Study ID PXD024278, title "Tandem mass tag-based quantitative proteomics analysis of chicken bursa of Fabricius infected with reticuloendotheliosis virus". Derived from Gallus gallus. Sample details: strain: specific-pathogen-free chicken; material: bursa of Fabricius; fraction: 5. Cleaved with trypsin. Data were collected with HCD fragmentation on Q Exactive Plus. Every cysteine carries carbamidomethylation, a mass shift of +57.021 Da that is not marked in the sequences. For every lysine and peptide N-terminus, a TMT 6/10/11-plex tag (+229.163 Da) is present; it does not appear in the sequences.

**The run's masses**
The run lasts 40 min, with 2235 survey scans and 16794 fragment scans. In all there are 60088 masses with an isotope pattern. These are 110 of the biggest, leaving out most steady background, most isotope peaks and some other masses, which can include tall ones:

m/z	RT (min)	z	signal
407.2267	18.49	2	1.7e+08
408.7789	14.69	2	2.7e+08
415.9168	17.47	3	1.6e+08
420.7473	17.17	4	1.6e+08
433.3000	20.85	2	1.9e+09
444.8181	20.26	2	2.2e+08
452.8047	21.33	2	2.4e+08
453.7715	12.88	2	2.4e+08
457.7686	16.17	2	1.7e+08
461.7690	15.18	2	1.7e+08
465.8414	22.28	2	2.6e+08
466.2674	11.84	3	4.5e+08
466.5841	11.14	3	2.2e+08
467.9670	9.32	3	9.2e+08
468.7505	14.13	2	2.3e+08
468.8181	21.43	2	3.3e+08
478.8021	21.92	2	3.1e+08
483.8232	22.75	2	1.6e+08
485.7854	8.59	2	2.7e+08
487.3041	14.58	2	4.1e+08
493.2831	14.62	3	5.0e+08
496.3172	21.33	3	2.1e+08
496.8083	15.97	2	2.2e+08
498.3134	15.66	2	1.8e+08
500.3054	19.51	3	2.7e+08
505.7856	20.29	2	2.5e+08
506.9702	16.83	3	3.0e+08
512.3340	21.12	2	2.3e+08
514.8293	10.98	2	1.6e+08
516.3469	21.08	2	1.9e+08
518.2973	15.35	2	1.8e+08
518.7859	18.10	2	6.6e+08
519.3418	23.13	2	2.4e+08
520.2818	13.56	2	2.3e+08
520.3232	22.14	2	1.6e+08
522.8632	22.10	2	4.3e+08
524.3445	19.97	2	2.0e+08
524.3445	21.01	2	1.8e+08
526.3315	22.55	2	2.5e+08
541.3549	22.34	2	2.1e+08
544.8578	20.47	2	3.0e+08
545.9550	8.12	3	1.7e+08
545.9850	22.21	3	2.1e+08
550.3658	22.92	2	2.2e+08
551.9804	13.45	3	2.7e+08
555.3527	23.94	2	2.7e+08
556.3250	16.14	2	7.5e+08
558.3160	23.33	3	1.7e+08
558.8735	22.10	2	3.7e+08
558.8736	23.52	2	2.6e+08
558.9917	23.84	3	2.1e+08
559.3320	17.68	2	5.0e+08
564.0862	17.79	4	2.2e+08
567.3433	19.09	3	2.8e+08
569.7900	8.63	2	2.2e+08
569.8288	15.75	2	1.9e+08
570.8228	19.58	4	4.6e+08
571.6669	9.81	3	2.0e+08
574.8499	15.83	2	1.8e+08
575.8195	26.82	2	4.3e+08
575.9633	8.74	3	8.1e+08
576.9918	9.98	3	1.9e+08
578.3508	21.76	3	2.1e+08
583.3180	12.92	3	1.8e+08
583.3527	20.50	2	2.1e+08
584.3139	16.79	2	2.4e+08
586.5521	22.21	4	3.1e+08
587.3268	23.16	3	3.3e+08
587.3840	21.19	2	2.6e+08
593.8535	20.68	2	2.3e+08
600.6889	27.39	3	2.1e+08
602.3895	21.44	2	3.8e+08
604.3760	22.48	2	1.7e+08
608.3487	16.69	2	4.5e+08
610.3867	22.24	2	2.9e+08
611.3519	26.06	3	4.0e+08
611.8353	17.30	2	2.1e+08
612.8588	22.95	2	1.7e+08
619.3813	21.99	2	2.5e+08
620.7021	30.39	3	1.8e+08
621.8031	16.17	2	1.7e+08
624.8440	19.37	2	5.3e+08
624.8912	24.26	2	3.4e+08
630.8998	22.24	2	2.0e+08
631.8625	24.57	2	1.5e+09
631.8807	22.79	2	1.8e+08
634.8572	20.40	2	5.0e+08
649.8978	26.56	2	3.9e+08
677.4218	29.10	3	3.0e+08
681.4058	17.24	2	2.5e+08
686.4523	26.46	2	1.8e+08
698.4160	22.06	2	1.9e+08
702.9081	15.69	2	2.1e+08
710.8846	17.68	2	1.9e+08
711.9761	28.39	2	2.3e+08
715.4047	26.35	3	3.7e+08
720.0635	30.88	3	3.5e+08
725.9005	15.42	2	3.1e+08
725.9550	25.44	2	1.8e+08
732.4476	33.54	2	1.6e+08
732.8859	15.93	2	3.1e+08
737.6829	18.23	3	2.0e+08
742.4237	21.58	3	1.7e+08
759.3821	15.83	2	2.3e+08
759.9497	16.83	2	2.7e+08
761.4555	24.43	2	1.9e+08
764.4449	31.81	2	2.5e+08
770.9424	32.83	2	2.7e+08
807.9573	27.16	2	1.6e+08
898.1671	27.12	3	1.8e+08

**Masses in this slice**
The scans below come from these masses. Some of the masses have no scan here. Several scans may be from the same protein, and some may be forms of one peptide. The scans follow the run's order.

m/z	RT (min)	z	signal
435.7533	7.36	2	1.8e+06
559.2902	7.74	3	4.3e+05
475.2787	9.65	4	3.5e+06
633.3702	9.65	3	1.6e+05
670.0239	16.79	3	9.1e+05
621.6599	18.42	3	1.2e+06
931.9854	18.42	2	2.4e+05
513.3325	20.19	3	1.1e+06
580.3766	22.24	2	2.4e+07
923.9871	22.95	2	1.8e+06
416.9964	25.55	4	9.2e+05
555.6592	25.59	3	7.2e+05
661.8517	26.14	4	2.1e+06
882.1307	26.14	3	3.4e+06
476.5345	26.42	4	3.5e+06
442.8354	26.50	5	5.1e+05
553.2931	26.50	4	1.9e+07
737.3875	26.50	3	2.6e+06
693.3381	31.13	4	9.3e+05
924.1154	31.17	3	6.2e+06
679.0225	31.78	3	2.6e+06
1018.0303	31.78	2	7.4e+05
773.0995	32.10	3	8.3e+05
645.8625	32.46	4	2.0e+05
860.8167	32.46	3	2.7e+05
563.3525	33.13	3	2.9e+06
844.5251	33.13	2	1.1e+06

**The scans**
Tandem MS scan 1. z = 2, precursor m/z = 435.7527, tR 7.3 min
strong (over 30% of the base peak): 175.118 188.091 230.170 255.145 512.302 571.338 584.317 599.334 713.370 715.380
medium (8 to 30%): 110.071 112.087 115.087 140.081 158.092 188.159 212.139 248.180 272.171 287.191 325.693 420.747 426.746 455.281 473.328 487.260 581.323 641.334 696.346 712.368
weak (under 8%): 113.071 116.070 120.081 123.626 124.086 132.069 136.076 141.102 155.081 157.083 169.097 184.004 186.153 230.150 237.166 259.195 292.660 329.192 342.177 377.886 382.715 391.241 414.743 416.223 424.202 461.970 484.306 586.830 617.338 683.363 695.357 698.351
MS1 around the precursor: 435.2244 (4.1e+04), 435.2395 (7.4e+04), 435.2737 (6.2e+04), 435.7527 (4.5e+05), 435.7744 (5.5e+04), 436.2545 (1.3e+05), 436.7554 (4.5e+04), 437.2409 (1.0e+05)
Annotated peaks: 175.12 (y1 +R), 272.17 (y2 +P), 416.22 (y4 +GS), 487.26 (y5 +A), 584.32 (y6 +P), 292.66 (y6++), 287.19 (b1 +G), 455.28 (b3 +PA), 512.30 (b4 +G), 599.33 (b5 +S), 158.09 (y1-NH3), 255.15 (y2-NH3), 342.18 (y3-NH3), 581.32 (b5-H2O), 259.20 (a1), 484.31 (a4), 571.34 (a5), 426.75 (precursor-H2O++), 141.10 (int(PA-CO)), 169.10 (int(PA)), 112.09 (R-NH3 immonium), 230.17 (whole tag)
Peptide call: GPAGSPR (0.98)
From: Dynein light intermediate chain (RCJMB04_1g23, Q5ZMQ4)

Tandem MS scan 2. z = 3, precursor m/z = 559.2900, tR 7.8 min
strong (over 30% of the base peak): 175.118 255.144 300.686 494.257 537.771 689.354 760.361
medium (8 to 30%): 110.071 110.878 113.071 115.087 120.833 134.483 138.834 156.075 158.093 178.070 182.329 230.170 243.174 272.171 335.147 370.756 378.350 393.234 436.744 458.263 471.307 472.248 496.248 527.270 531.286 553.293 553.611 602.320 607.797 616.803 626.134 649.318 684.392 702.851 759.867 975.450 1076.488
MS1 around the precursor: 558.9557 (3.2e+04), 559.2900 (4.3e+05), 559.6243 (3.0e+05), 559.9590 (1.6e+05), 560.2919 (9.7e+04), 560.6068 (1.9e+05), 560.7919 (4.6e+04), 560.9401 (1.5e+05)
Annotated peaks: 175.12 (y1 +R), 272.17 (y2 +P), 531.29 (y5 +STA), 602.32 (y6 +A), 689.35 (y7 +S), 975.45 (y10 +GND), 1076.49 (y11 +T), 243.17 (b2++ +VR), 300.69 (b3++ +D), 436.74 (b6++ +TGN), 494.26 (b7++ +D), 537.77 (b8++ +S), 616.80 (b10++ +AS), 702.85 (b12++ +TA), 158.09 (y1-NH3), 255.14 (y2-NH3), 684.39 (b4-NH3), 607.80 (b10-H2O++), 553.29 (precursor-H2O+++), 553.61 (precursor-NH3+++), 230.17 (whole tag)
Peptide call: VRDTGNDSASTAPR (0.99)
From: Oxidation resistance protein 1 (OXR1, A0A8V0YI40)

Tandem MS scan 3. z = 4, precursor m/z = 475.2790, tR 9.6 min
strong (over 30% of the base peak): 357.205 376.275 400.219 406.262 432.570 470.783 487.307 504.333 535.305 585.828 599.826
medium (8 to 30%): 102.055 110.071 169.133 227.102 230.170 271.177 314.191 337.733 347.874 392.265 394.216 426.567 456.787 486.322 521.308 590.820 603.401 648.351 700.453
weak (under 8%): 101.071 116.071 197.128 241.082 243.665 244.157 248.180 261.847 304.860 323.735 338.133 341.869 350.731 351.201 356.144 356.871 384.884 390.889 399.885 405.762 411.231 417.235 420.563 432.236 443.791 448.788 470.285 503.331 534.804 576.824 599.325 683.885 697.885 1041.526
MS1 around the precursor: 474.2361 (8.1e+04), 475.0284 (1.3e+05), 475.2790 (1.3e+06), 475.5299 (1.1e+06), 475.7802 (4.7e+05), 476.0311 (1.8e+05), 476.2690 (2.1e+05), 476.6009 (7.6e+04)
Annotated peaks: 376.28 (y1 +K), 504.33 (y2 +Q), 603.40 (y3 +V), 700.45 (y4 +P), 350.73 (y4++), 337.73 (b2++ +SK), 406.26 (b3++ +H), 271.18 (b3+++), 470.78 (b4++ +E), 314.19 (b4+++), 535.31 (b5++ +E), 357.21 (b5+++), 599.83 (b6++ +E), 400.22 (b6+++), 648.35 (b7++ +P), 432.57 (b7+++), 697.89 (b8++ +V), 486.32 (y2-H2O), 487.31 (y2-NH3), 244.16 (y2-NH3++), 590.82 (b6-H2O++), 169.13 (int(PV-CO)), 197.13 (int(PV)), 227.10 (int(EP)), 338.13 (int(EEP-H2O)), 356.14 (int(EEP)), 101.07 (Q immonium), 102.06 (E immonium), 110.07 (H immonium), 230.17 (whole tag)
Peptide call: SKHEEEPVQK (0.99)
From: RAB3 GTPase activating non-catalytic protein subunit 2 (RAB3GAP2, A0A8V0YUG4)

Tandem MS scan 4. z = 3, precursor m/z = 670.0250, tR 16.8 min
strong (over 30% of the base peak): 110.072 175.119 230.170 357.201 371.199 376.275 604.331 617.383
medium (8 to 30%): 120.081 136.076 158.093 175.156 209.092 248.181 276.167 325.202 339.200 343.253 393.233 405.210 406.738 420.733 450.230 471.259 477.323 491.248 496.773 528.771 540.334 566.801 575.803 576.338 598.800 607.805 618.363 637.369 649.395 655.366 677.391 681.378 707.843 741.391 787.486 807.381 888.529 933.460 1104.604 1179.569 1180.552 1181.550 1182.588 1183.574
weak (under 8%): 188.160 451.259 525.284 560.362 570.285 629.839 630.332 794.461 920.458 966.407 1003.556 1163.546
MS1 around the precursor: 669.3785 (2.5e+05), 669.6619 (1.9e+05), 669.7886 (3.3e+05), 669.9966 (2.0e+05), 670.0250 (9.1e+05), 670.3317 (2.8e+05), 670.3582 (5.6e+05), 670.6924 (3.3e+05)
Annotated peaks: 376.28 (y1 +K), 477.32 (y2 +T), 681.38 (y4 +GM[Oxidation]), 794.46 (y5 +I), 491.25 (b2 +NM[Oxidation]), 604.33 (b3 +L), 741.39 (b4 +H), 371.20 (b4++), 420.73 (b5++ +V), 471.26 (b6++ +T), 528.77 (b7++ +D), 607.81 (b9++ +TG), 560.36 (y3-CH4SO), 617.38 (y4-CH4SO), 787.49 (y6-CH4SO), 888.53 (y7-CH4SO), 1003.56 (y8-CH4SO), 1104.60 (y9-CH4SO), 575.80 (y9-H2O++), 540.33 (b3-CH4SO), 677.39 (b4-CH4SO), 570.29 (b8-H2O++), 598.80 (b9-H2O++), 576.34 (a3), 110.07 (H immonium), 230.17 (whole tag)
Peptide call: NM[Oxidation]LHVTDTGIGM[Oxidation]TK (0.99)
From: Endoplasmin (HSP90B1, P08110)
Probably mixed in: YVYYDTER [z=2] - 175.12 (y1), 405.21 (y3), 655.37 (b3), 933.46 (b5), 1163.55 (b7)

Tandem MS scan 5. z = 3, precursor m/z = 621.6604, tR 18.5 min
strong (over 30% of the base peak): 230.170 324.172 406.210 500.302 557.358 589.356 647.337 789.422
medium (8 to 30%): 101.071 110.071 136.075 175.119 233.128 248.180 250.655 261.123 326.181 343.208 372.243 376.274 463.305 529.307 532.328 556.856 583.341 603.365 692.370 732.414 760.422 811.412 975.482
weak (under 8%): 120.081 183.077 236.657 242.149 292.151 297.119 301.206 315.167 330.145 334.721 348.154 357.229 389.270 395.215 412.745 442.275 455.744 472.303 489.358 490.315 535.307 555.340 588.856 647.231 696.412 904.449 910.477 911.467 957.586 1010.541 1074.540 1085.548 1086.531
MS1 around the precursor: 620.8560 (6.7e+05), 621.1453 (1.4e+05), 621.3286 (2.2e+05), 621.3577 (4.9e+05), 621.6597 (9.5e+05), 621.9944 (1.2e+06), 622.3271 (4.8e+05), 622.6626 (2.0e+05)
Annotated peaks: 175.12 (y1 +R), 343.21 (y3 +PA), 442.28 (y4 +V), 529.31 (y5 +S), 692.37 (y6 +Y), 789.42 (y7 +P), 395.22 (y7++), 904.45 (y8 +D), 975.48 (y9 +A), 301.21 (b1 +A), 372.24 (b2 +A), 500.30 (b3 +Q), 647.34 (b4 +M[Oxidation]), 760.42 (b5 +L), 1074.54 (b8 +QAD), 326.18 (y3-NH3), 583.34 (b4-CH4SO), 1010.54 (b8-CH4SO), 472.30 (a3), 233.13 (int(PY-CO)), 242.15 (int(LQ)), 261.12 (int(PY)), 330.15 (int(PYS-H2O)), 348.15 (int(PYS)), 101.07 (Q immonium), 136.08 (Y immonium), 230.17 (whole tag)
Peptide call: AAQM[Oxidation]LQADPYSVPAR (0.99)
From: Vinculin (VCL, P12003)

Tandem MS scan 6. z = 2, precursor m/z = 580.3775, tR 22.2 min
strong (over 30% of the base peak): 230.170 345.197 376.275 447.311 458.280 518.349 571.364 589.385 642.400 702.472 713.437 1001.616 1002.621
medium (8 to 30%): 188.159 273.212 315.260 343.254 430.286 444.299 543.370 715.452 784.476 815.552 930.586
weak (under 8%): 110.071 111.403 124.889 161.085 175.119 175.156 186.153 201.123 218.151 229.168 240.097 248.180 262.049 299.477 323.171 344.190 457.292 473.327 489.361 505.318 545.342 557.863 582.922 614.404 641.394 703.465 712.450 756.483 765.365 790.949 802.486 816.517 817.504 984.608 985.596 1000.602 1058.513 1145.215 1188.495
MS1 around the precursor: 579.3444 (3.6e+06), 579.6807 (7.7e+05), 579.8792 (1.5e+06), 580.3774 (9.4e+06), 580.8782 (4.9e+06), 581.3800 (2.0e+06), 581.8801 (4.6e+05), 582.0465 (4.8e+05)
Annotated peaks: 376.28 (y1 +K), 447.31 (y2 +A), 518.35 (y3 +A), 589.39 (y4 +A), 702.47 (y5 +I), 815.55 (y6 +I), 345.20 (b1 +D), 458.28 (b2 +I), 571.36 (b3 +I), 642.40 (b4 +A), 713.44 (b5 +A), 784.48 (b6 +A), 430.29 (a2), 543.37 (a3), 614.40 (a4), 756.48 (a6), 230.17 (whole tag)
Peptide call: DIIAAAK (0.60); DILAAAK (0.40)
From: Vinculin (VCL, P12003)

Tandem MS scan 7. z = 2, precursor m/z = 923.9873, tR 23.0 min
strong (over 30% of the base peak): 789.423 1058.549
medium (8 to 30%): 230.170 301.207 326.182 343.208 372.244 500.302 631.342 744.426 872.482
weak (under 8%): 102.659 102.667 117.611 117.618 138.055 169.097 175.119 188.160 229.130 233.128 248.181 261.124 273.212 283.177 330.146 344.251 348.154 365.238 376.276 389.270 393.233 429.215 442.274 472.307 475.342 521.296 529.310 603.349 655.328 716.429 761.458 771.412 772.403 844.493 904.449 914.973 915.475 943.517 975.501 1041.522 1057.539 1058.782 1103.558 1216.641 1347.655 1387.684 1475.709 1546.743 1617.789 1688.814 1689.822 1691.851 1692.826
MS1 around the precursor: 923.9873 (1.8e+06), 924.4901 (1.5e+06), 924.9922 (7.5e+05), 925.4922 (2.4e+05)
Relative to scan 5, the neutral mass is about 16.00 Da lighter. Recurring here: scan 5's b2, b3, y1, y3, y4, y5, y7 and y8. Moved by the same mass: that scan's b4 to 631.34, b5 to 744.43, b8 to 1058.55.
Annotated peaks: 175.12 (y1 +R), 343.21 (y3 +PA), 442.27 (y4 +V), 529.31 (y5 +S), 789.42 (y7 +PY), 904.45 (y8 +D), 1103.56 (y10 +QA), 1216.64 (y11 +L), 1347.66 (y12 +M), 1475.71 (y13 +Q), 301.21 (b1 +A), 372.24 (b2 +A), 500.30 (b3 +Q), 631.34 (b4 +M), 744.43 (b5 +L), 872.48 (b6 +Q), 943.52 (b7 +A), 1058.55 (b8 +D), 229.13 (y2-NH3), 326.18 (y3-NH3), 771.41 (y7-H2O), 772.40 (y7-NH3), 1041.52 (b8-NH3), 1387.68 (b11-H2O), 273.21 (a1), 344.25 (a2), 472.31 (a3), 603.35 (a4), 716.43 (a5), 844.49 (a6), 914.97 (precursor-H2O++), 915.48 (precursor-NH3++), 169.10 (int(PA)), 233.13 (int(PY-CO)), 261.12 (int(PY)), 330.15 (int(PYS-H2O)), 348.15 (int(PYS)), 230.17 (whole tag)
Peptide call: AAQMLQADPYSVPAR (0.99)
From: Vinculin (VCL, P12003)

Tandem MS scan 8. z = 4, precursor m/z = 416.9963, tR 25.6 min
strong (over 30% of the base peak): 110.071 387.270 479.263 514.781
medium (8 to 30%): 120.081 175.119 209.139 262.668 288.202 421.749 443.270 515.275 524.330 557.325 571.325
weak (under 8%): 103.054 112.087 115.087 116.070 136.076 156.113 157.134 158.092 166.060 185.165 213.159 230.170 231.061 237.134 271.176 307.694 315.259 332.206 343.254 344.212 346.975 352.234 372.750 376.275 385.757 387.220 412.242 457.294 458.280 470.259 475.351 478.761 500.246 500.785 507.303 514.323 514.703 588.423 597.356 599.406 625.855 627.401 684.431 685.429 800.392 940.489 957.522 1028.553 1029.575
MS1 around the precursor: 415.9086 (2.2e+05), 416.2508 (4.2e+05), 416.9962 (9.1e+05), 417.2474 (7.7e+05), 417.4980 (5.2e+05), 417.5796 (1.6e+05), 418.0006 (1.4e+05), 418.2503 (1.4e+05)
Annotated peaks: 175.12 (y1 +R), 288.20 (y2 +L), 387.27 (y3 +V), 524.33 (y4 +H), 262.67 (y4++), 412.24 (y7++ +DAI), 343.25 (b1 +L), 458.28 (b2 +D), 307.69 (b3++ +R), 421.75 (b5++ +LD), 957.52 (b6 +D), 479.26 (b6++), 1028.55 (b7 +A), 514.78 (b7++), 571.33 (b8++ +I), 158.09 (y1-NH3), 271.18 (y2-NH3), 507.30 (y4-NH3), 597.36 (b3-NH3), 940.49 (b6-NH3), 470.26 (b6-H2O++), 315.26 (a1), 185.17 (int(VL-CO)), 209.14 (int(HV-CO)), 213.16 (int(VL)), 231.06 (int(DD)), 237.13 (int(HV)), 500.25 (int(DRLD)), 110.07 (H immonium), 112.09 (R-NH3 immonium), 230.17 (whole tag)
Peptide call: LDRLDDAIHVLR (0.99)
From: Transcription factor 12 (TCF12, A0A8V0ZTR8)

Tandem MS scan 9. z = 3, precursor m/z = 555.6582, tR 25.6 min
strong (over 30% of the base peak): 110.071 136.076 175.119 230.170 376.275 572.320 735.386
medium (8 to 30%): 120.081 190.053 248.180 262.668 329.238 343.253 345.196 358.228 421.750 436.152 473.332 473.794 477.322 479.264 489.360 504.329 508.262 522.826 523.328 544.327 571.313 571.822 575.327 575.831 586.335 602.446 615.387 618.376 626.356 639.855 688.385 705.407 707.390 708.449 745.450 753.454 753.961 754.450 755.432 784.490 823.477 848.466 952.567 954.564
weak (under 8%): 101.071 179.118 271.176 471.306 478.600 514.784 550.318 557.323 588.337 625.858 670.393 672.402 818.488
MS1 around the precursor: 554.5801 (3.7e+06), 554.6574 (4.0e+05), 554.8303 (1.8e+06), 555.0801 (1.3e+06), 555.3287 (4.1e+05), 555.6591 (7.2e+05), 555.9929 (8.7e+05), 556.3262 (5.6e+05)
Same neutral mass as scan 8, in a different charge state and at about the same time. Recurring here: scan 8's b1, b5++, b6++, b7++, y1 and y4++.
Annotated peaks: 175.12 (y1 +R), 262.67 (y4++ +HVL), 708.45 (y6 +AI), 823.48 (y7 +D), 343.25 (b1 +L), 421.75 (b5++), 479.26 (b6++ +D), 514.78 (b7++ +A), 639.86 (b9++ +IH), 271.18 (y2-NH3), 110.07 (H immonium), 230.17 (whole tag)
Peptide call: LDRLDDAIHVLR (0.99)
From: Transcription factor 12 (TCF12, A0A8V0ZTR8)

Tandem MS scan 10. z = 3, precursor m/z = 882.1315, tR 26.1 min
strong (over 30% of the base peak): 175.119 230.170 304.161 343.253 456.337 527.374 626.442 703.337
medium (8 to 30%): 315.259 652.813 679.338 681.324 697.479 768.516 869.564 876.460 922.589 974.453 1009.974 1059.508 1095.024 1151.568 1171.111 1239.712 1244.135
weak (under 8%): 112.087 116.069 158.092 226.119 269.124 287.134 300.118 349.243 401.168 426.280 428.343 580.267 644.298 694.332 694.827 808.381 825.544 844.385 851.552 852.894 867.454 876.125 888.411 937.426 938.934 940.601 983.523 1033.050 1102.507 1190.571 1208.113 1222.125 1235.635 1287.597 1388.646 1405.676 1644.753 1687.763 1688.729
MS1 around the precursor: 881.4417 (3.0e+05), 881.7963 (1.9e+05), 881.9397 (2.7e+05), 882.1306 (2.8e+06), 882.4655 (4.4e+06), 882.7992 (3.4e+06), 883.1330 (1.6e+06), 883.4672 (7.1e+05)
Annotated peaks: 175.12 (y1 +R), 304.16 (y2 +E), 580.27 (y4 +FE), 679.34 (y5 +V), 808.38 (y6 +E), 937.43 (y7 +E), 652.81 (y10++ +PNR), 1405.68 (y11 +T), 703.34 (y11++), 852.89 (y14++ +PSD), 888.41 (y15++ +A), 938.93 (y16++ +T), 974.45 (y17++ +A), 1009.97 (y18++ +A), 1059.51 (y19++ +V), 1095.02 (y20++ +A), 1151.57 (y21++ +L), 343.25 (b1 +L), 456.34 (b2 +L), 527.37 (b3 +A), 626.44 (b4 +V), 697.48 (b5 +A), 768.52 (b6 +A), 869.56 (b7 +T), 940.60 (b8 +A), 1239.71 (b11 +PSD), 983.52 (b17++), 1033.05 (b18++ +V), 1171.11 (b20++ +FE), 1235.64 (b21++ +E), 158.09 (y1-NH3), 287.13 (y2-NH3), 1287.60 (y10-NH3), 644.30 (y10-NH3++), 1388.65 (y11-NH3), 694.33 (y11-H2O++), 694.83 (y11-NH3++), 1687.76 (y14-NH3), 844.39 (y14-NH3++), 851.55 (b7-H2O), 922.59 (b8-H2O), 315.26 (a1), 428.34 (a2), 876.13 (precursor-H2O+++), 876.46 (precursor-NH3+++), 300.12 (int(PSD)), 401.17 (int(PSDT)), 112.09 (R-NH3 immonium), 230.17 (whole tag)
Peptide call: LLAVAATAPSDTPNREEVFEER (0.99)
From: Vinculin (VCL, P12003)

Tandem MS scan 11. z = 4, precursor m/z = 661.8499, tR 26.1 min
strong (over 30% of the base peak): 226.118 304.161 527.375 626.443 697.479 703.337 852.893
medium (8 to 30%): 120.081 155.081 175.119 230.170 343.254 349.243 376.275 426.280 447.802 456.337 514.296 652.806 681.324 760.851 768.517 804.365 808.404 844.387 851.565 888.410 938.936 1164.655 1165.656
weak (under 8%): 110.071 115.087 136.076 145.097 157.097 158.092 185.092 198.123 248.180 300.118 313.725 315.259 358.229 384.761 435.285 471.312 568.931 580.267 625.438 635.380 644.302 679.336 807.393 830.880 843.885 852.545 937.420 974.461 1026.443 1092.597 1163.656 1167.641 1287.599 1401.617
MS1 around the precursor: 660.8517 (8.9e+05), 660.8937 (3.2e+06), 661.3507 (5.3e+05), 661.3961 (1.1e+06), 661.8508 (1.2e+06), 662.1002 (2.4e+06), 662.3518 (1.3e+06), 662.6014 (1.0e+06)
Same neutral mass as scan 10, in a different charge state and at about the same time. Recurring here: scan 10's y4, y5, y7, y11++, y14++, y15++, y16++ and y17++.
Annotated peaks: 175.12 (y1 +R), 304.16 (y2 +E), 580.27 (y4 +FE), 679.34 (y5 +V), 937.42 (y7 +EE), 703.34 (y11++), 760.85 (y12++ +D), 804.37 (y13++ +S), 852.89 (y14++ +P), 568.93 (y14+++), 888.41 (y15++ +A), 938.94 (y16++ +T), 974.46 (y17++ +A), 343.25 (b1 +L), 456.34 (b2 +L), 527.38 (b3 +A), 626.44 (b4 +V), 697.48 (b5 +A), 768.52 (b6 +A), 158.09 (y1-NH3), 1287.60 (y10-NH3), 644.30 (y10-NH3++), 843.89 (y14-H2O++), 844.39 (y14-NH3++), 315.26 (a1), 157.10 (int(PS-CO)), 185.09 (int(PS)), 300.12 (int(PSD)), 120.08 (F immonium), 230.17 (whole tag)
Peptide call: LLAVAATAPSDTPNREEVFEER (0.99)
From: Vinculin (VCL, P12003)

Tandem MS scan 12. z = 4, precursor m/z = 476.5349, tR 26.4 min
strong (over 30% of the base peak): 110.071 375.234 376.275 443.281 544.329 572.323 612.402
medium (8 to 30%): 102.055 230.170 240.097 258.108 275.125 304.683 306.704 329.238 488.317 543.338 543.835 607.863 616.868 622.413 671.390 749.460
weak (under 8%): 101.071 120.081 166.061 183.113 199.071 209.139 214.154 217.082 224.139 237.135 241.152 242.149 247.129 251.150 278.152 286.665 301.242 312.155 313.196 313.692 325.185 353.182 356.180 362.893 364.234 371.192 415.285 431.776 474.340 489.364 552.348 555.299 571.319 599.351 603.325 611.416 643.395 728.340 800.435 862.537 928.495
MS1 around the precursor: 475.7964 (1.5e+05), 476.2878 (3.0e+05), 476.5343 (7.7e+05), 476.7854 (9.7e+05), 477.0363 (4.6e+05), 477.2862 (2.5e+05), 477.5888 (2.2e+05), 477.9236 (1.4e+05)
Annotated peaks: 376.28 (y1 +K), 612.40 (y3 +HV), 306.70 (y3++), 749.46 (y4 +H), 375.23 (y4++), 862.54 (y5 +I), 431.78 (y5++), 488.32 (y6++ +L), 552.35 (y7++ +Q), 616.87 (y8++ +E), 329.24 (b1 +V), 443.28 (b2 +N), 572.32 (b3 +E), 671.39 (b4 +V), 800.44 (b5 +E), 928.50 (b6 +Q), 543.84 (y7-NH3++), 607.86 (y8-H2O++), 555.30 (b3-NH3), 301.24 (a1), 415.29 (a2), 544.33 (a3), 643.40 (a4), 209.14 (int(HV-CO)), 214.15 (int(QL-CO)), 237.14 (int(HV)), 240.10 (int(EQ-H2O)), 242.15 (int(QL)), 247.13 (int(HH-CO)), 251.15 (int(IH)), 258.11 (int(EQ)), 275.13 (int(HH)), 353.18 (int(EQL-H2O)), 364.23 (int(LIH)), 371.19 (int(EQL)), 101.07 (Q immonium), 102.06 (E immonium), 110.07 (H immonium), 230.17 (whole tag)
Peptide call: VNEVEQLIHHVK (0.99)
From: Amine oxidase (MAOB, A0A1D5PI43)

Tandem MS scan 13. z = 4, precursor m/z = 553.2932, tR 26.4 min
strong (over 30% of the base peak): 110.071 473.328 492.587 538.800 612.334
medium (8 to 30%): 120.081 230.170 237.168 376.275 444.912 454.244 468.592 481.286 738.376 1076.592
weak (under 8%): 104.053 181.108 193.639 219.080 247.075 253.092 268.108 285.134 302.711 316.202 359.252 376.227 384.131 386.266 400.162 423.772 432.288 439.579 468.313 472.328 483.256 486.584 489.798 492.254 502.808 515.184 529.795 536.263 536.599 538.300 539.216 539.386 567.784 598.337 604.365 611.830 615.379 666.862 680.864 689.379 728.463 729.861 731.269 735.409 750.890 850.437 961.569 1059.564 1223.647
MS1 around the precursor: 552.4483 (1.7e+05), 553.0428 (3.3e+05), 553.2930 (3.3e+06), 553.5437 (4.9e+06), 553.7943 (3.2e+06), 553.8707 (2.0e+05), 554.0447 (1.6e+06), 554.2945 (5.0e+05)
Annotated peaks: 376.28 (y1 +K), 473.33 (y2 +P), 237.17 (y2++), 604.37 (y3 +M), 735.41 (y4 +M), 850.44 (y5 +D), 567.78 (y7++ +FH), 193.64 (b1++ +R), 423.77 (b5++), 961.57 (b6 +D), 481.29 (b6++), 1076.59 (b7 +D), 538.80 (b7++), 612.33 (b8++ +F), 680.86 (b9++ +H), 454.24 (b9+++), 738.38 (b10++ +D), 492.59 (b10+++), 536.26 (b11+++ +M), 359.25 (y1-NH3), 468.31 (b2-NH3), 615.38 (b3-NH3), 728.46 (b4-NH3), 1059.56 (b7-NH3), 529.80 (b7-H2O++), 729.86 (b10-NH3++), 219.08 (int(DM-CO)), 247.08 (int(DM)), 253.09 (int(HD)), 285.13 (int(FH)), 384.13 (int(HDM)), 400.16 (int(DFH)), 515.18 (int(DDFH)), 104.05 (M immonium), 110.07 (H immonium), 120.08 (F immonium), 230.17 (whole tag), 536.60 (b11+++ isotope)
Peptide call: RVFITDDFHDMMPK (0.99)
From: Endoplasmin (HSP90B1, P08110)

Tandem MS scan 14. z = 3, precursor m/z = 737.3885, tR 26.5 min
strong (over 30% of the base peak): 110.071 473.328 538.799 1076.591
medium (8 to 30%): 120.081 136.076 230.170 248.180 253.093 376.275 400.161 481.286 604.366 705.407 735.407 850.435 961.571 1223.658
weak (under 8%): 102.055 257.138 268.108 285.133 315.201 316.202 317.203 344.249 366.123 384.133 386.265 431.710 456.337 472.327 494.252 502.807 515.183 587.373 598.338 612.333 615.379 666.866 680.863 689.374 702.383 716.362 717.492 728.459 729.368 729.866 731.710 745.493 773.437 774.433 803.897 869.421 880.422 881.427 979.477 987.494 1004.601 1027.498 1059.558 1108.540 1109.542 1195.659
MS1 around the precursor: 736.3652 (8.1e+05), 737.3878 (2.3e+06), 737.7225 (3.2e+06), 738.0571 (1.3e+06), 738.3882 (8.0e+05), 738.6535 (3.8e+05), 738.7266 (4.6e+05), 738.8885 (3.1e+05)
The same neutral mass as scan 13, in a different charge state and at about the same time. Shared peaks include that scan's b7++, b8++, b9++, y1, y2, y3, y4 and y5.
Annotated peaks: 376.28 (y1 +K), 473.33 (y2 +P), 604.37 (y3 +M), 735.41 (y4 +M), 850.44 (y5 +D), 987.49 (y6 +H), 494.25 (y6++), 745.49 (b4), 961.57 (b6 +TD), 481.29 (b6++), 1076.59 (b7 +D), 538.80 (b7++), 1223.66 (b8 +F), 612.33 (b8++), 680.86 (b9++ +H), 803.90 (b11++ +DM), 869.42 (b12++ +M), 615.38 (b3-NH3), 728.46 (b4-NH3), 1059.56 (b7-NH3), 729.37 (b10-H2O++), 729.87 (b10-NH3++), 717.49 (a4), 1195.66 (a8), 731.71 (precursor-NH3+++), 253.09 (int(HD)), 257.14 (int(FH-CO)), 285.13 (int(FH)), 384.13 (int(HDM)), 400.16 (int(DFH)), 110.07 (H immonium), 120.08 (F immonium), 230.17 (whole tag)
Peptide call: RVFITDDFHDMMPK (0.99)
From: Endoplasmin (HSP90B1, P08110)

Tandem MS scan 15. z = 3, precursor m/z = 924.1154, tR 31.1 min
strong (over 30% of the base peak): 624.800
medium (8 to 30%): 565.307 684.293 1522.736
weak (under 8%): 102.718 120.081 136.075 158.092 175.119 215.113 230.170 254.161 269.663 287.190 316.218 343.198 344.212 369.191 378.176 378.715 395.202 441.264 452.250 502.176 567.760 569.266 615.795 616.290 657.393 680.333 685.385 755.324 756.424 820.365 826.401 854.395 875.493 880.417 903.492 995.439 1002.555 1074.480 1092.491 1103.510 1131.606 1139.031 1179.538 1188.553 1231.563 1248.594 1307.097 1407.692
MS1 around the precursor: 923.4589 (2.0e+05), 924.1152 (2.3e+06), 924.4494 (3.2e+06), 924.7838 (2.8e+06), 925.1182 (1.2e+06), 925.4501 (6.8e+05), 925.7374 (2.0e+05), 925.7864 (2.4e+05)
Annotated peaks: 175.12 (y1 +R), 395.20 (y3 +YG), 565.31 (y5 +AV), 680.33 (y6 +D), 880.42 (y8 +AE), 995.44 (y9 +D), 1248.59 (y11 +PR), 624.80 (y11++), 820.37 (y14++ +FED), 287.19 (b1 +G), 344.21 (b2 +G), 441.26 (b3 +P), 685.39 (b5 +PF), 756.42 (b6 +A), 903.49 (b7 +F), 1002.56 (b8 +V), 1131.61 (b9 +E), 1522.74 (b12 +FED), 1103.51 (b18++), 1139.03 (b19++ +A), 158.09 (y1-NH3), 215.11 (y2-NH3), 378.18 (y3-NH3), 567.76 (y10-NH3++), 1231.56 (y11-NH3), 615.80 (y11-H2O++), 616.29 (y11-NH3++), 316.22 (a2), 657.39 (a5), 875.49 (a7), 254.16 (int(PR)), 569.27 (int(PRDAE)), 684.29 (int(PRDAED)), 120.08 (F immonium), 136.08 (Y immonium), 230.17 (whole tag)
Peptide call: GGPPFAFVEFEDPRDAEDAVYGR (0.99)
From: Serine/arginine-rich splicing factor 1 (SRSF1, Q5ZML3)

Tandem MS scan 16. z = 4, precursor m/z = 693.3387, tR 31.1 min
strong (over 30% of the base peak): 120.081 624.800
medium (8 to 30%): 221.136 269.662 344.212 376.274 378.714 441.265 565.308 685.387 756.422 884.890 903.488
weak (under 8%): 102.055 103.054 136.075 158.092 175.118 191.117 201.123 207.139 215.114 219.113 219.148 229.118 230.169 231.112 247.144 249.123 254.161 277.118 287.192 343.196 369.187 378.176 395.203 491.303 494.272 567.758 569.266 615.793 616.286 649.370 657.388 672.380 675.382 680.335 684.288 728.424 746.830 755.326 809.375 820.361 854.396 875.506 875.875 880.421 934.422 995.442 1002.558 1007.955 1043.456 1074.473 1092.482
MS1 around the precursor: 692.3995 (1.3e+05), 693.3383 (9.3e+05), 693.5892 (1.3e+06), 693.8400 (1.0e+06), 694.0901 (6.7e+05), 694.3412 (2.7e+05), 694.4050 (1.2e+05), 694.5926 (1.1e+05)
Same neutral mass as scan 15, in a different charge state and at about the same time. The peaks in common include scan 15's y1, y3, y5, y6, y8, y9, y11++ and y14++.
Annotated peaks: 175.12 (y1 +R), 395.20 (y3 +YG), 494.27 (y4 +V), 565.31 (y5 +A), 680.34 (y6 +D), 809.38 (y7 +E), 880.42 (y8 +A), 995.44 (y9 +D), 624.80 (y11++ +PR), 746.83 (y13++ +ED), 820.36 (y14++ +F), 884.89 (y15++ +E), 934.42 (y16++ +V), 1007.96 (y17++ +F), 287.19 (b1 +G), 344.21 (b2 +G), 441.27 (b3 +P), 685.39 (b5 +PF), 756.42 (b6 +A), 903.49 (b7 +F), 1002.56 (b8 +V), 158.09 (y1-NH3), 215.11 (y2-NH3), 378.18 (y3-NH3), 567.76 (y10-NH3++), 615.79 (y11-H2O++), 616.29 (y11-NH3++), 657.39 (a5), 728.42 (a6), 191.12 (int(FA-CO)), 201.12 (int(VE-CO)), 219.11 (int(FA)), 219.15 (int(FV-CO)), 229.12 (int(VE)), 247.14 (int(FV)), 249.12 (int(EF-CO)), 254.16 (int(PR)), 277.12 (int(EF)), 369.19 (int(DPR)), 569.27 (int(PRDAE)), 684.29 (int(PRDAED)), 102.06 (E immonium), 120.08 (F immonium), 136.08 (Y immonium), 230.17 (whole tag)
Peptide call: GGPPFAFVEFEDPRDAEDAVYGR (0.99)
From: Serine/arginine-rich splicing factor 1 (SRSF1, Q5ZML3)

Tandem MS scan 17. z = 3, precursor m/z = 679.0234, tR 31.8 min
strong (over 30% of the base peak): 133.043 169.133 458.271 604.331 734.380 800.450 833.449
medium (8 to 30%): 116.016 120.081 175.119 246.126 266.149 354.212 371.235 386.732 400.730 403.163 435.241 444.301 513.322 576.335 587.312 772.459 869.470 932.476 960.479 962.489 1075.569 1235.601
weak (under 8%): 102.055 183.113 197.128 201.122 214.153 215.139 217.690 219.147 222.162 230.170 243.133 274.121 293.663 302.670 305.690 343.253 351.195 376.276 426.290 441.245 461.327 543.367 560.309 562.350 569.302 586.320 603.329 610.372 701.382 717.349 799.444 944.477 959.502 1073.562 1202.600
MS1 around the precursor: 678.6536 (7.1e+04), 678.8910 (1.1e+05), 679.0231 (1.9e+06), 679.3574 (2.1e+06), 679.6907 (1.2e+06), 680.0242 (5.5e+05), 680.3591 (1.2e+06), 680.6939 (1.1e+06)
Annotated peaks: 175.12 (y1 +R), 371.24 (y3 +PV), 458.27 (y4 +S), 587.31 (y5 +E), 734.38 (y6 +F), 833.45 (y7 +V), 962.49 (y8 +E), 1075.57 (y9 +L), 1235.60 (y10 +C), 343.25 (b1 +L), 444.30 (b2 +T), 604.33 (b3 +C), 701.38 (b4 +P), 800.45 (b5 +V), 960.48 (b6 +C), 1073.56 (b7 +L), 1202.60 (b8 +E), 354.21 (y3-NH3), 441.25 (y4-NH3), 569.30 (y5-H2O), 717.35 (y6-NH3), 944.48 (y8-H2O), 426.29 (b2-H2O), 586.32 (b3-H2O), 576.34 (a3), 772.46 (a5), 169.13 (int(PV-CO)), 197.13 (int(PV)), 215.14 (int(LE-CO)), 243.13 (int(LE)), 246.13 (int(CL-CO)), 274.12 (int(CL)), 403.16 (int(CLE)), 102.06 (E immonium), 120.08 (F immonium), 133.04 (C(cam) immonium), 230.17 (whole tag)
Peptide call: LTCPVCLEVFESPVR (0.99)
From: E3 ubiquitin-protein ligase RNF114 (RCJMB04_3f23, Q5ZM24)

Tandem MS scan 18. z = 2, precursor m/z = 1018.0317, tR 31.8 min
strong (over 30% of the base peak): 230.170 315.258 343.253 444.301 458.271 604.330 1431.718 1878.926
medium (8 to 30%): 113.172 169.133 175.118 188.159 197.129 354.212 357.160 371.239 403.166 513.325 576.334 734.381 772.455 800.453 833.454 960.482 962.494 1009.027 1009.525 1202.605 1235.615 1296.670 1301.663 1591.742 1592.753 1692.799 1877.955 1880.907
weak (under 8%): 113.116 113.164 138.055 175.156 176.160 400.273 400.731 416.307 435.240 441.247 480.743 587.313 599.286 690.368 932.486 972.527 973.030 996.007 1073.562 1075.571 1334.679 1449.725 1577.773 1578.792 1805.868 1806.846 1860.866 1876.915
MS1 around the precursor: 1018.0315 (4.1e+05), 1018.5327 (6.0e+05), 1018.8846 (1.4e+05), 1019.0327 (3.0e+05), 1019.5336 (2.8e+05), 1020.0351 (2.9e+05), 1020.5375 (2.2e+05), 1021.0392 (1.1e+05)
The same neutral mass as scan 17, at another charge and at about the same time. The peaks in common include scan 17's y3, y4, y5, y6, y7, y8, y9 and y10.
Annotated peaks: 175.12 (y1 +R), 371.24 (y3 +PV), 458.27 (y4 +S), 587.31 (y5 +E), 734.38 (y6 +F), 833.45 (y7 +V), 962.49 (y8 +E), 1075.57 (y9 +L), 1235.62 (y10 +C), 1334.68 (y11 +V), 1431.72 (y12 +P), 1591.74 (y13 +C), 1692.80 (y14 +T), 343.25 (b1 +L), 444.30 (b2 +T), 604.33 (b3 +C), 800.45 (b5 +PV), 960.48 (b6 +C), 1073.56 (b7 +L), 1202.61 (b8 +E), 1301.66 (b9 +V), 1577.77 (b11 +FE), 354.21 (y3-NH3), 441.25 (y4-NH3), 315.26 (a1), 416.31 (a2), 576.33 (a3), 772.46 (a5), 932.49 (a6), 1009.03 (precursor-H2O++), 1009.53 (precursor-NH3++), 169.13 (int(PV-CO)), 197.13 (int(PV)), 357.16 (int(CPV)), 403.17 (int(CLE)), 599.29 (int(PVCLE)), 230.17 (whole tag), 1592.75 (y13 isotope)
Peptide call: LTCPVCLEVFESPVR (0.99)
From: E3 ubiquitin-protein ligase RNF114 (RCJMB04_3f23, Q5ZM24)

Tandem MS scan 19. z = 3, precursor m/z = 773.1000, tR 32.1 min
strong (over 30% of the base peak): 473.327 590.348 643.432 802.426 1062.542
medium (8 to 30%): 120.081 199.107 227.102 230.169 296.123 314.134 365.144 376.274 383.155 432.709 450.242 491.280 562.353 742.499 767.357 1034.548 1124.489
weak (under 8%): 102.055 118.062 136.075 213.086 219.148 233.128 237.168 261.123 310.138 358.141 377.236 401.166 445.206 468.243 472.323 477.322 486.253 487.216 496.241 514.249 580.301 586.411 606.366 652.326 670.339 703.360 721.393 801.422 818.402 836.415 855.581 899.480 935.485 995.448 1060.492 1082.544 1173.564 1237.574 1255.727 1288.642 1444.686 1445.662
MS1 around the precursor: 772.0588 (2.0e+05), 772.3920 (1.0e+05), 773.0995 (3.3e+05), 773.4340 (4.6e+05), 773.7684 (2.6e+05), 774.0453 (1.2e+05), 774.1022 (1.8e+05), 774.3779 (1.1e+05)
Annotated peaks: 376.27 (y1 +K), 473.33 (y2 +P), 237.17 (y2++), 586.41 (y3 +L), 643.43 (y4 +G), 742.50 (y5 +V), 855.58 (y6 +I), 377.24 (b1 +F), 491.28 (b2 +N), 590.35 (b3 +V), 802.43 (b5 +PD), 899.48 (b6 +P), 1062.54 (b7 +Y), 1288.64 (b9 +PE), 1444.69 (b11-H2O), 1445.66 (b11-NH3), 562.35 (a3), 1034.55 (a7), 199.11 (int(PE-CO)), 213.09 (int(PD)), 227.10 (int(PE)), 233.13 (int(PY-CO)), 261.12 (int(PY)), 296.12 (int(PES-H2O)), 310.14 (int(PDP)), 314.13 (int(PES)), 401.17 (int(PESS)), 487.22 (int(PYPE)), 514.25 (int(PESSI)), 102.06 (E immonium), 120.08 (F immonium), 136.08 (Y immonium), 230.17 (whole tag)
Peptide call: FNVPDPYPESSIVGLPK (0.99)
From: G-patch domain containing 1 (GPATCH1, A0A8V1A4T5)
Probably mixed in: FM[Oxidation]QDPMEIFVDDETK [z=3] - 477.32 (y2), 606.37 (y3), 652.33 (b3), 721.39 (y4), 767.36 (b4), 836.42 (y5), 935.49 (y6), 995.45 (b6), 1124.49 (b7), 1237.57 (b8)

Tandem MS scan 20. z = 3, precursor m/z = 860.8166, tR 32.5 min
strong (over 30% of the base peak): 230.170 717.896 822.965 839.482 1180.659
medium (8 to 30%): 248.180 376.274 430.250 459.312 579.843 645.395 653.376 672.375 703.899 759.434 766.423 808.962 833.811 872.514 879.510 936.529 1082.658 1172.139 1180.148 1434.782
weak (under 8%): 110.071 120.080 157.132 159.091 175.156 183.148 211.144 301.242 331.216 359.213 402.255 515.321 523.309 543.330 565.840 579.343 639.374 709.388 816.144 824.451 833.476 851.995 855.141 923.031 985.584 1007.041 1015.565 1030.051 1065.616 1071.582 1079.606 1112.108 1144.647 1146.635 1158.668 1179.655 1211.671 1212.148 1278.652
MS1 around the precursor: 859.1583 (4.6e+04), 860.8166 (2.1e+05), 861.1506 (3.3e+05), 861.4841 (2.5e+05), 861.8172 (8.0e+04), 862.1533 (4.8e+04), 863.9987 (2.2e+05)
Annotated peaks: 376.27 (y1 +K), 523.31 (y2 +M[Oxidation]), 709.39 (y3 +W), 936.53 (y5 +LN), 359.21 (b1 +E), 430.25 (b2 +A), 543.33 (b3 +L), 672.38 (b4 +E), 515.32 (b5++ +K), 1158.67 (b6 +E), 579.84 (b6++), 653.38 (b7++ +F), 1434.78 (b8 +E), 717.90 (b8++), 766.42 (b9++ +P), 822.97 (b10++ +L), 879.51 (b11++ +L), 459.31 (y2-CH4SO), 645.40 (y3-CH4SO), 759.43 (y4-CH4SO), 872.51 (y5-CH4SO), 1082.66 (y7-CH4SO), 331.22 (a1), 402.26 (a2), 839.48 (precursor-CH4SO+++), 855.14 (precursor-NH3+++), 120.08 (F immonium), 159.09 (W immonium), 230.17 (whole tag)
Peptide call: EALEKEFEPLLNWM[Oxidation]K (0.99)
From: Endoplasmin (HSP90B1, P08110)

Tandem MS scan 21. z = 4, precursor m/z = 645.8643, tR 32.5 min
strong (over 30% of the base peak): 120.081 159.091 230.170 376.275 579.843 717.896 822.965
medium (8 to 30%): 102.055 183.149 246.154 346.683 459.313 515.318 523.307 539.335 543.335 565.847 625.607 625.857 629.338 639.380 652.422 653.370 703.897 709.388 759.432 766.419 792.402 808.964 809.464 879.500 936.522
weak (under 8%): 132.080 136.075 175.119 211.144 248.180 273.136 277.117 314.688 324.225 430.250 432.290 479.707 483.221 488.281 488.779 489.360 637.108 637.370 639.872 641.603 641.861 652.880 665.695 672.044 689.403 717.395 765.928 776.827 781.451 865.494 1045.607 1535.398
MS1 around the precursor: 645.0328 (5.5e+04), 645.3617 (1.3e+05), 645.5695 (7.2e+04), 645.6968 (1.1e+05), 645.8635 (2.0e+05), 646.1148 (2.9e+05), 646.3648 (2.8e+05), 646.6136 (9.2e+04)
The same neutral mass as scan 20, at another charge and at about the same time. Recurring here: that scan's b8++, b9++, b10++, b11++, y1, y2, y3 and y5.
Annotated peaks: 376.28 (y1 +K), 523.31 (y2 +M[Oxidation]), 709.39 (y3 +W), 936.52 (y5 +LN), 430.25 (b2 +EA), 543.34 (b3 +L), 515.32 (b5++ +EK), 579.84 (b6++ +E), 653.37 (b7++ +F), 717.90 (b8++ +E), 766.42 (b9++ +P), 822.97 (b10++ +L), 879.50 (b11++ +L), 459.31 (y2-CH4SO), 346.68 (y3-NH3++), 759.43 (y4-CH4SO), 629.34 (y8-H2O++), 641.60 (precursor-NH3++++), 183.15 (int(PL-CO)), 211.14 (int(PL)), 277.12 (int(EF)), 324.23 (int(PLL)), 102.06 (E immonium), 120.08 (F immonium), 159.09 (W immonium), 230.17 (whole tag)
Peptide call: EALEKEFEPLLNWM[Oxidation]K (0.99)
From: Endoplasmin (HSP90B1, P08110)

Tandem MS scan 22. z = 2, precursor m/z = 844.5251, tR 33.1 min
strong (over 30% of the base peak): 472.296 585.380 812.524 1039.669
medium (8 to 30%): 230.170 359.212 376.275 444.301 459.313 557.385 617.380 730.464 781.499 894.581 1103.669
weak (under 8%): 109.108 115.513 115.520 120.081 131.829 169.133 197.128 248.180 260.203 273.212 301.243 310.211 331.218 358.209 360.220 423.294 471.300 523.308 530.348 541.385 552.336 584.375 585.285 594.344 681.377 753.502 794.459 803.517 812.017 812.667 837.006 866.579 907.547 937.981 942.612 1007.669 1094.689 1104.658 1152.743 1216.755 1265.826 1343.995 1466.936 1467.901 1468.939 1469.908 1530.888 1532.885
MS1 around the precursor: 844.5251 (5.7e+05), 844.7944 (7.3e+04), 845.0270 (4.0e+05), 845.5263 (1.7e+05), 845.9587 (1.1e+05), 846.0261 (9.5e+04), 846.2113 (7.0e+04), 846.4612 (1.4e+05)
Annotated peaks: 376.28 (y1 +K), 523.31 (y2 +M[Oxidation]), 594.34 (y3 +A), 681.38 (y4 +S), 794.46 (y5 +I), 907.55 (y6 +L), 1103.67 (y8 +PV), 552.34 (y8++), 1216.76 (y9 +L), 359.21 (b1 +E), 472.30 (b2 +L), 585.38 (b3 +L), 781.50 (b5 +PV), 894.58 (b6 +L), 1007.67 (b7 +I), 1094.69 (b8 +S), 459.31 (y2-CH4SO), 530.35 (y3-CH4SO), 617.38 (y4-CH4SO), 730.46 (y5-CH4SO), 942.61 (y7-CH4SO), 1039.67 (y8-CH4SO), 331.22 (a1), 444.30 (a2), 557.39 (a3), 753.50 (a5), 812.52 (precursor-CH4SO++), 169.13 (int(PV-CO)), 197.13 (int(PV)), 310.21 (int(LPV)), 423.29 (int(LLPV)), 230.17 (whole tag)
Peptide call: ELLPVLISAM[Oxidation]K (0.99)
From: Vinculin (VCL, P12003)

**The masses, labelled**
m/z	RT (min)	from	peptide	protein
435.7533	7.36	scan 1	GPAGSPR	Dynein light intermediate chain (Q5ZMQ4)
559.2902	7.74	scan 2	VRDTGNDSASTAPR	OXR1
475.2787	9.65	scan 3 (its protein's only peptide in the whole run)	SKHEEEPVQK	RAB3GAP2 (rests on one peptide)
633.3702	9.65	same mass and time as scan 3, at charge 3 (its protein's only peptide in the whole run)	SKHEEEPVQK	RAB3GAP2 (rests on one peptide)
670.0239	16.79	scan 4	NM[Oxidation]LHVTDTGIGM[Oxidation]TK	HSP90B1
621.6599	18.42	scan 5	AAQM[Oxidation]LQADPYSVPAR	VCL
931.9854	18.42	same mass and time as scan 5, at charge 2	AAQM[Oxidation]LQADPYSVPAR	VCL
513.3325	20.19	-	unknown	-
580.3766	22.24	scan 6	DIIAAAK (I or L uncertain)	VCL
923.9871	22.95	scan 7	AAQMLQADPYSVPAR	VCL
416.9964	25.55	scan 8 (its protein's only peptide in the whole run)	LDRLDDAIHVLR	TCF12 (rests on one peptide)
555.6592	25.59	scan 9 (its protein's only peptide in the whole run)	LDRLDDAIHVLR	TCF12 (rests on one peptide)
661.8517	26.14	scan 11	LLAVAATAPSDTPNREEVFEER	VCL
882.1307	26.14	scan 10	LLAVAATAPSDTPNREEVFEER	VCL
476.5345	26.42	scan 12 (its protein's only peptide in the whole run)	VNEVEQLIHHVK	MAOB (rests on one peptide)
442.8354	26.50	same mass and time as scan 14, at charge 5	RVFITDDFHDMMPK	HSP90B1
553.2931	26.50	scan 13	RVFITDDFHDMMPK	HSP90B1
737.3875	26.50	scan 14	RVFITDDFHDMMPK	HSP90B1
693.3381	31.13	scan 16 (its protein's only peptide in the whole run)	GGPPFAFVEFEDPRDAEDAVYGR	SRSF1 (rests on one peptide)
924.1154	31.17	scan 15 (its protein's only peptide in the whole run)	GGPPFAFVEFEDPRDAEDAVYGR	SRSF1 (rests on one peptide)
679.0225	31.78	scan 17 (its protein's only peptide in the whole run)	LTCPVCLEVFESPVR	E3 ubiquitin-protein ligase RNF114 (Q5ZM24) (rests on one peptide)
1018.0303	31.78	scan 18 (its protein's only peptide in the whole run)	LTCPVCLEVFESPVR	E3 ubiquitin-protein ligase RNF114 (Q5ZM24) (rests on one peptide)
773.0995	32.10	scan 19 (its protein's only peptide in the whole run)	FNVPDPYPESSIVGLPK	GPATCH1 (rests on one peptide)
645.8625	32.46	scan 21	EALEKEFEPLLNWM[Oxidation]K	HSP90B1
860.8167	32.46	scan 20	EALEKEFEPLLNWM[Oxidation]K	HSP90B1
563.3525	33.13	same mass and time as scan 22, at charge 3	ELLPVLISAM[Oxidation]K	VCL
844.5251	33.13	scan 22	ELLPVLISAM[Oxidation]K	VCL

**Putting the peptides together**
- Scans 4, 13, 14, 20 and 21: 3 peptides of Endoplasmin (HSP90B1, P08110). These scans cover residues 142-155, 414-427 and 608-622 of its 795 residues.
- Scans 5, 6, 7, 10, 11 and 22: 4 peptides of Vinculin (VCL, P12003). These scans cover residues 91-105, 200-210, 608-629 and 987-993 of its 1135 residues.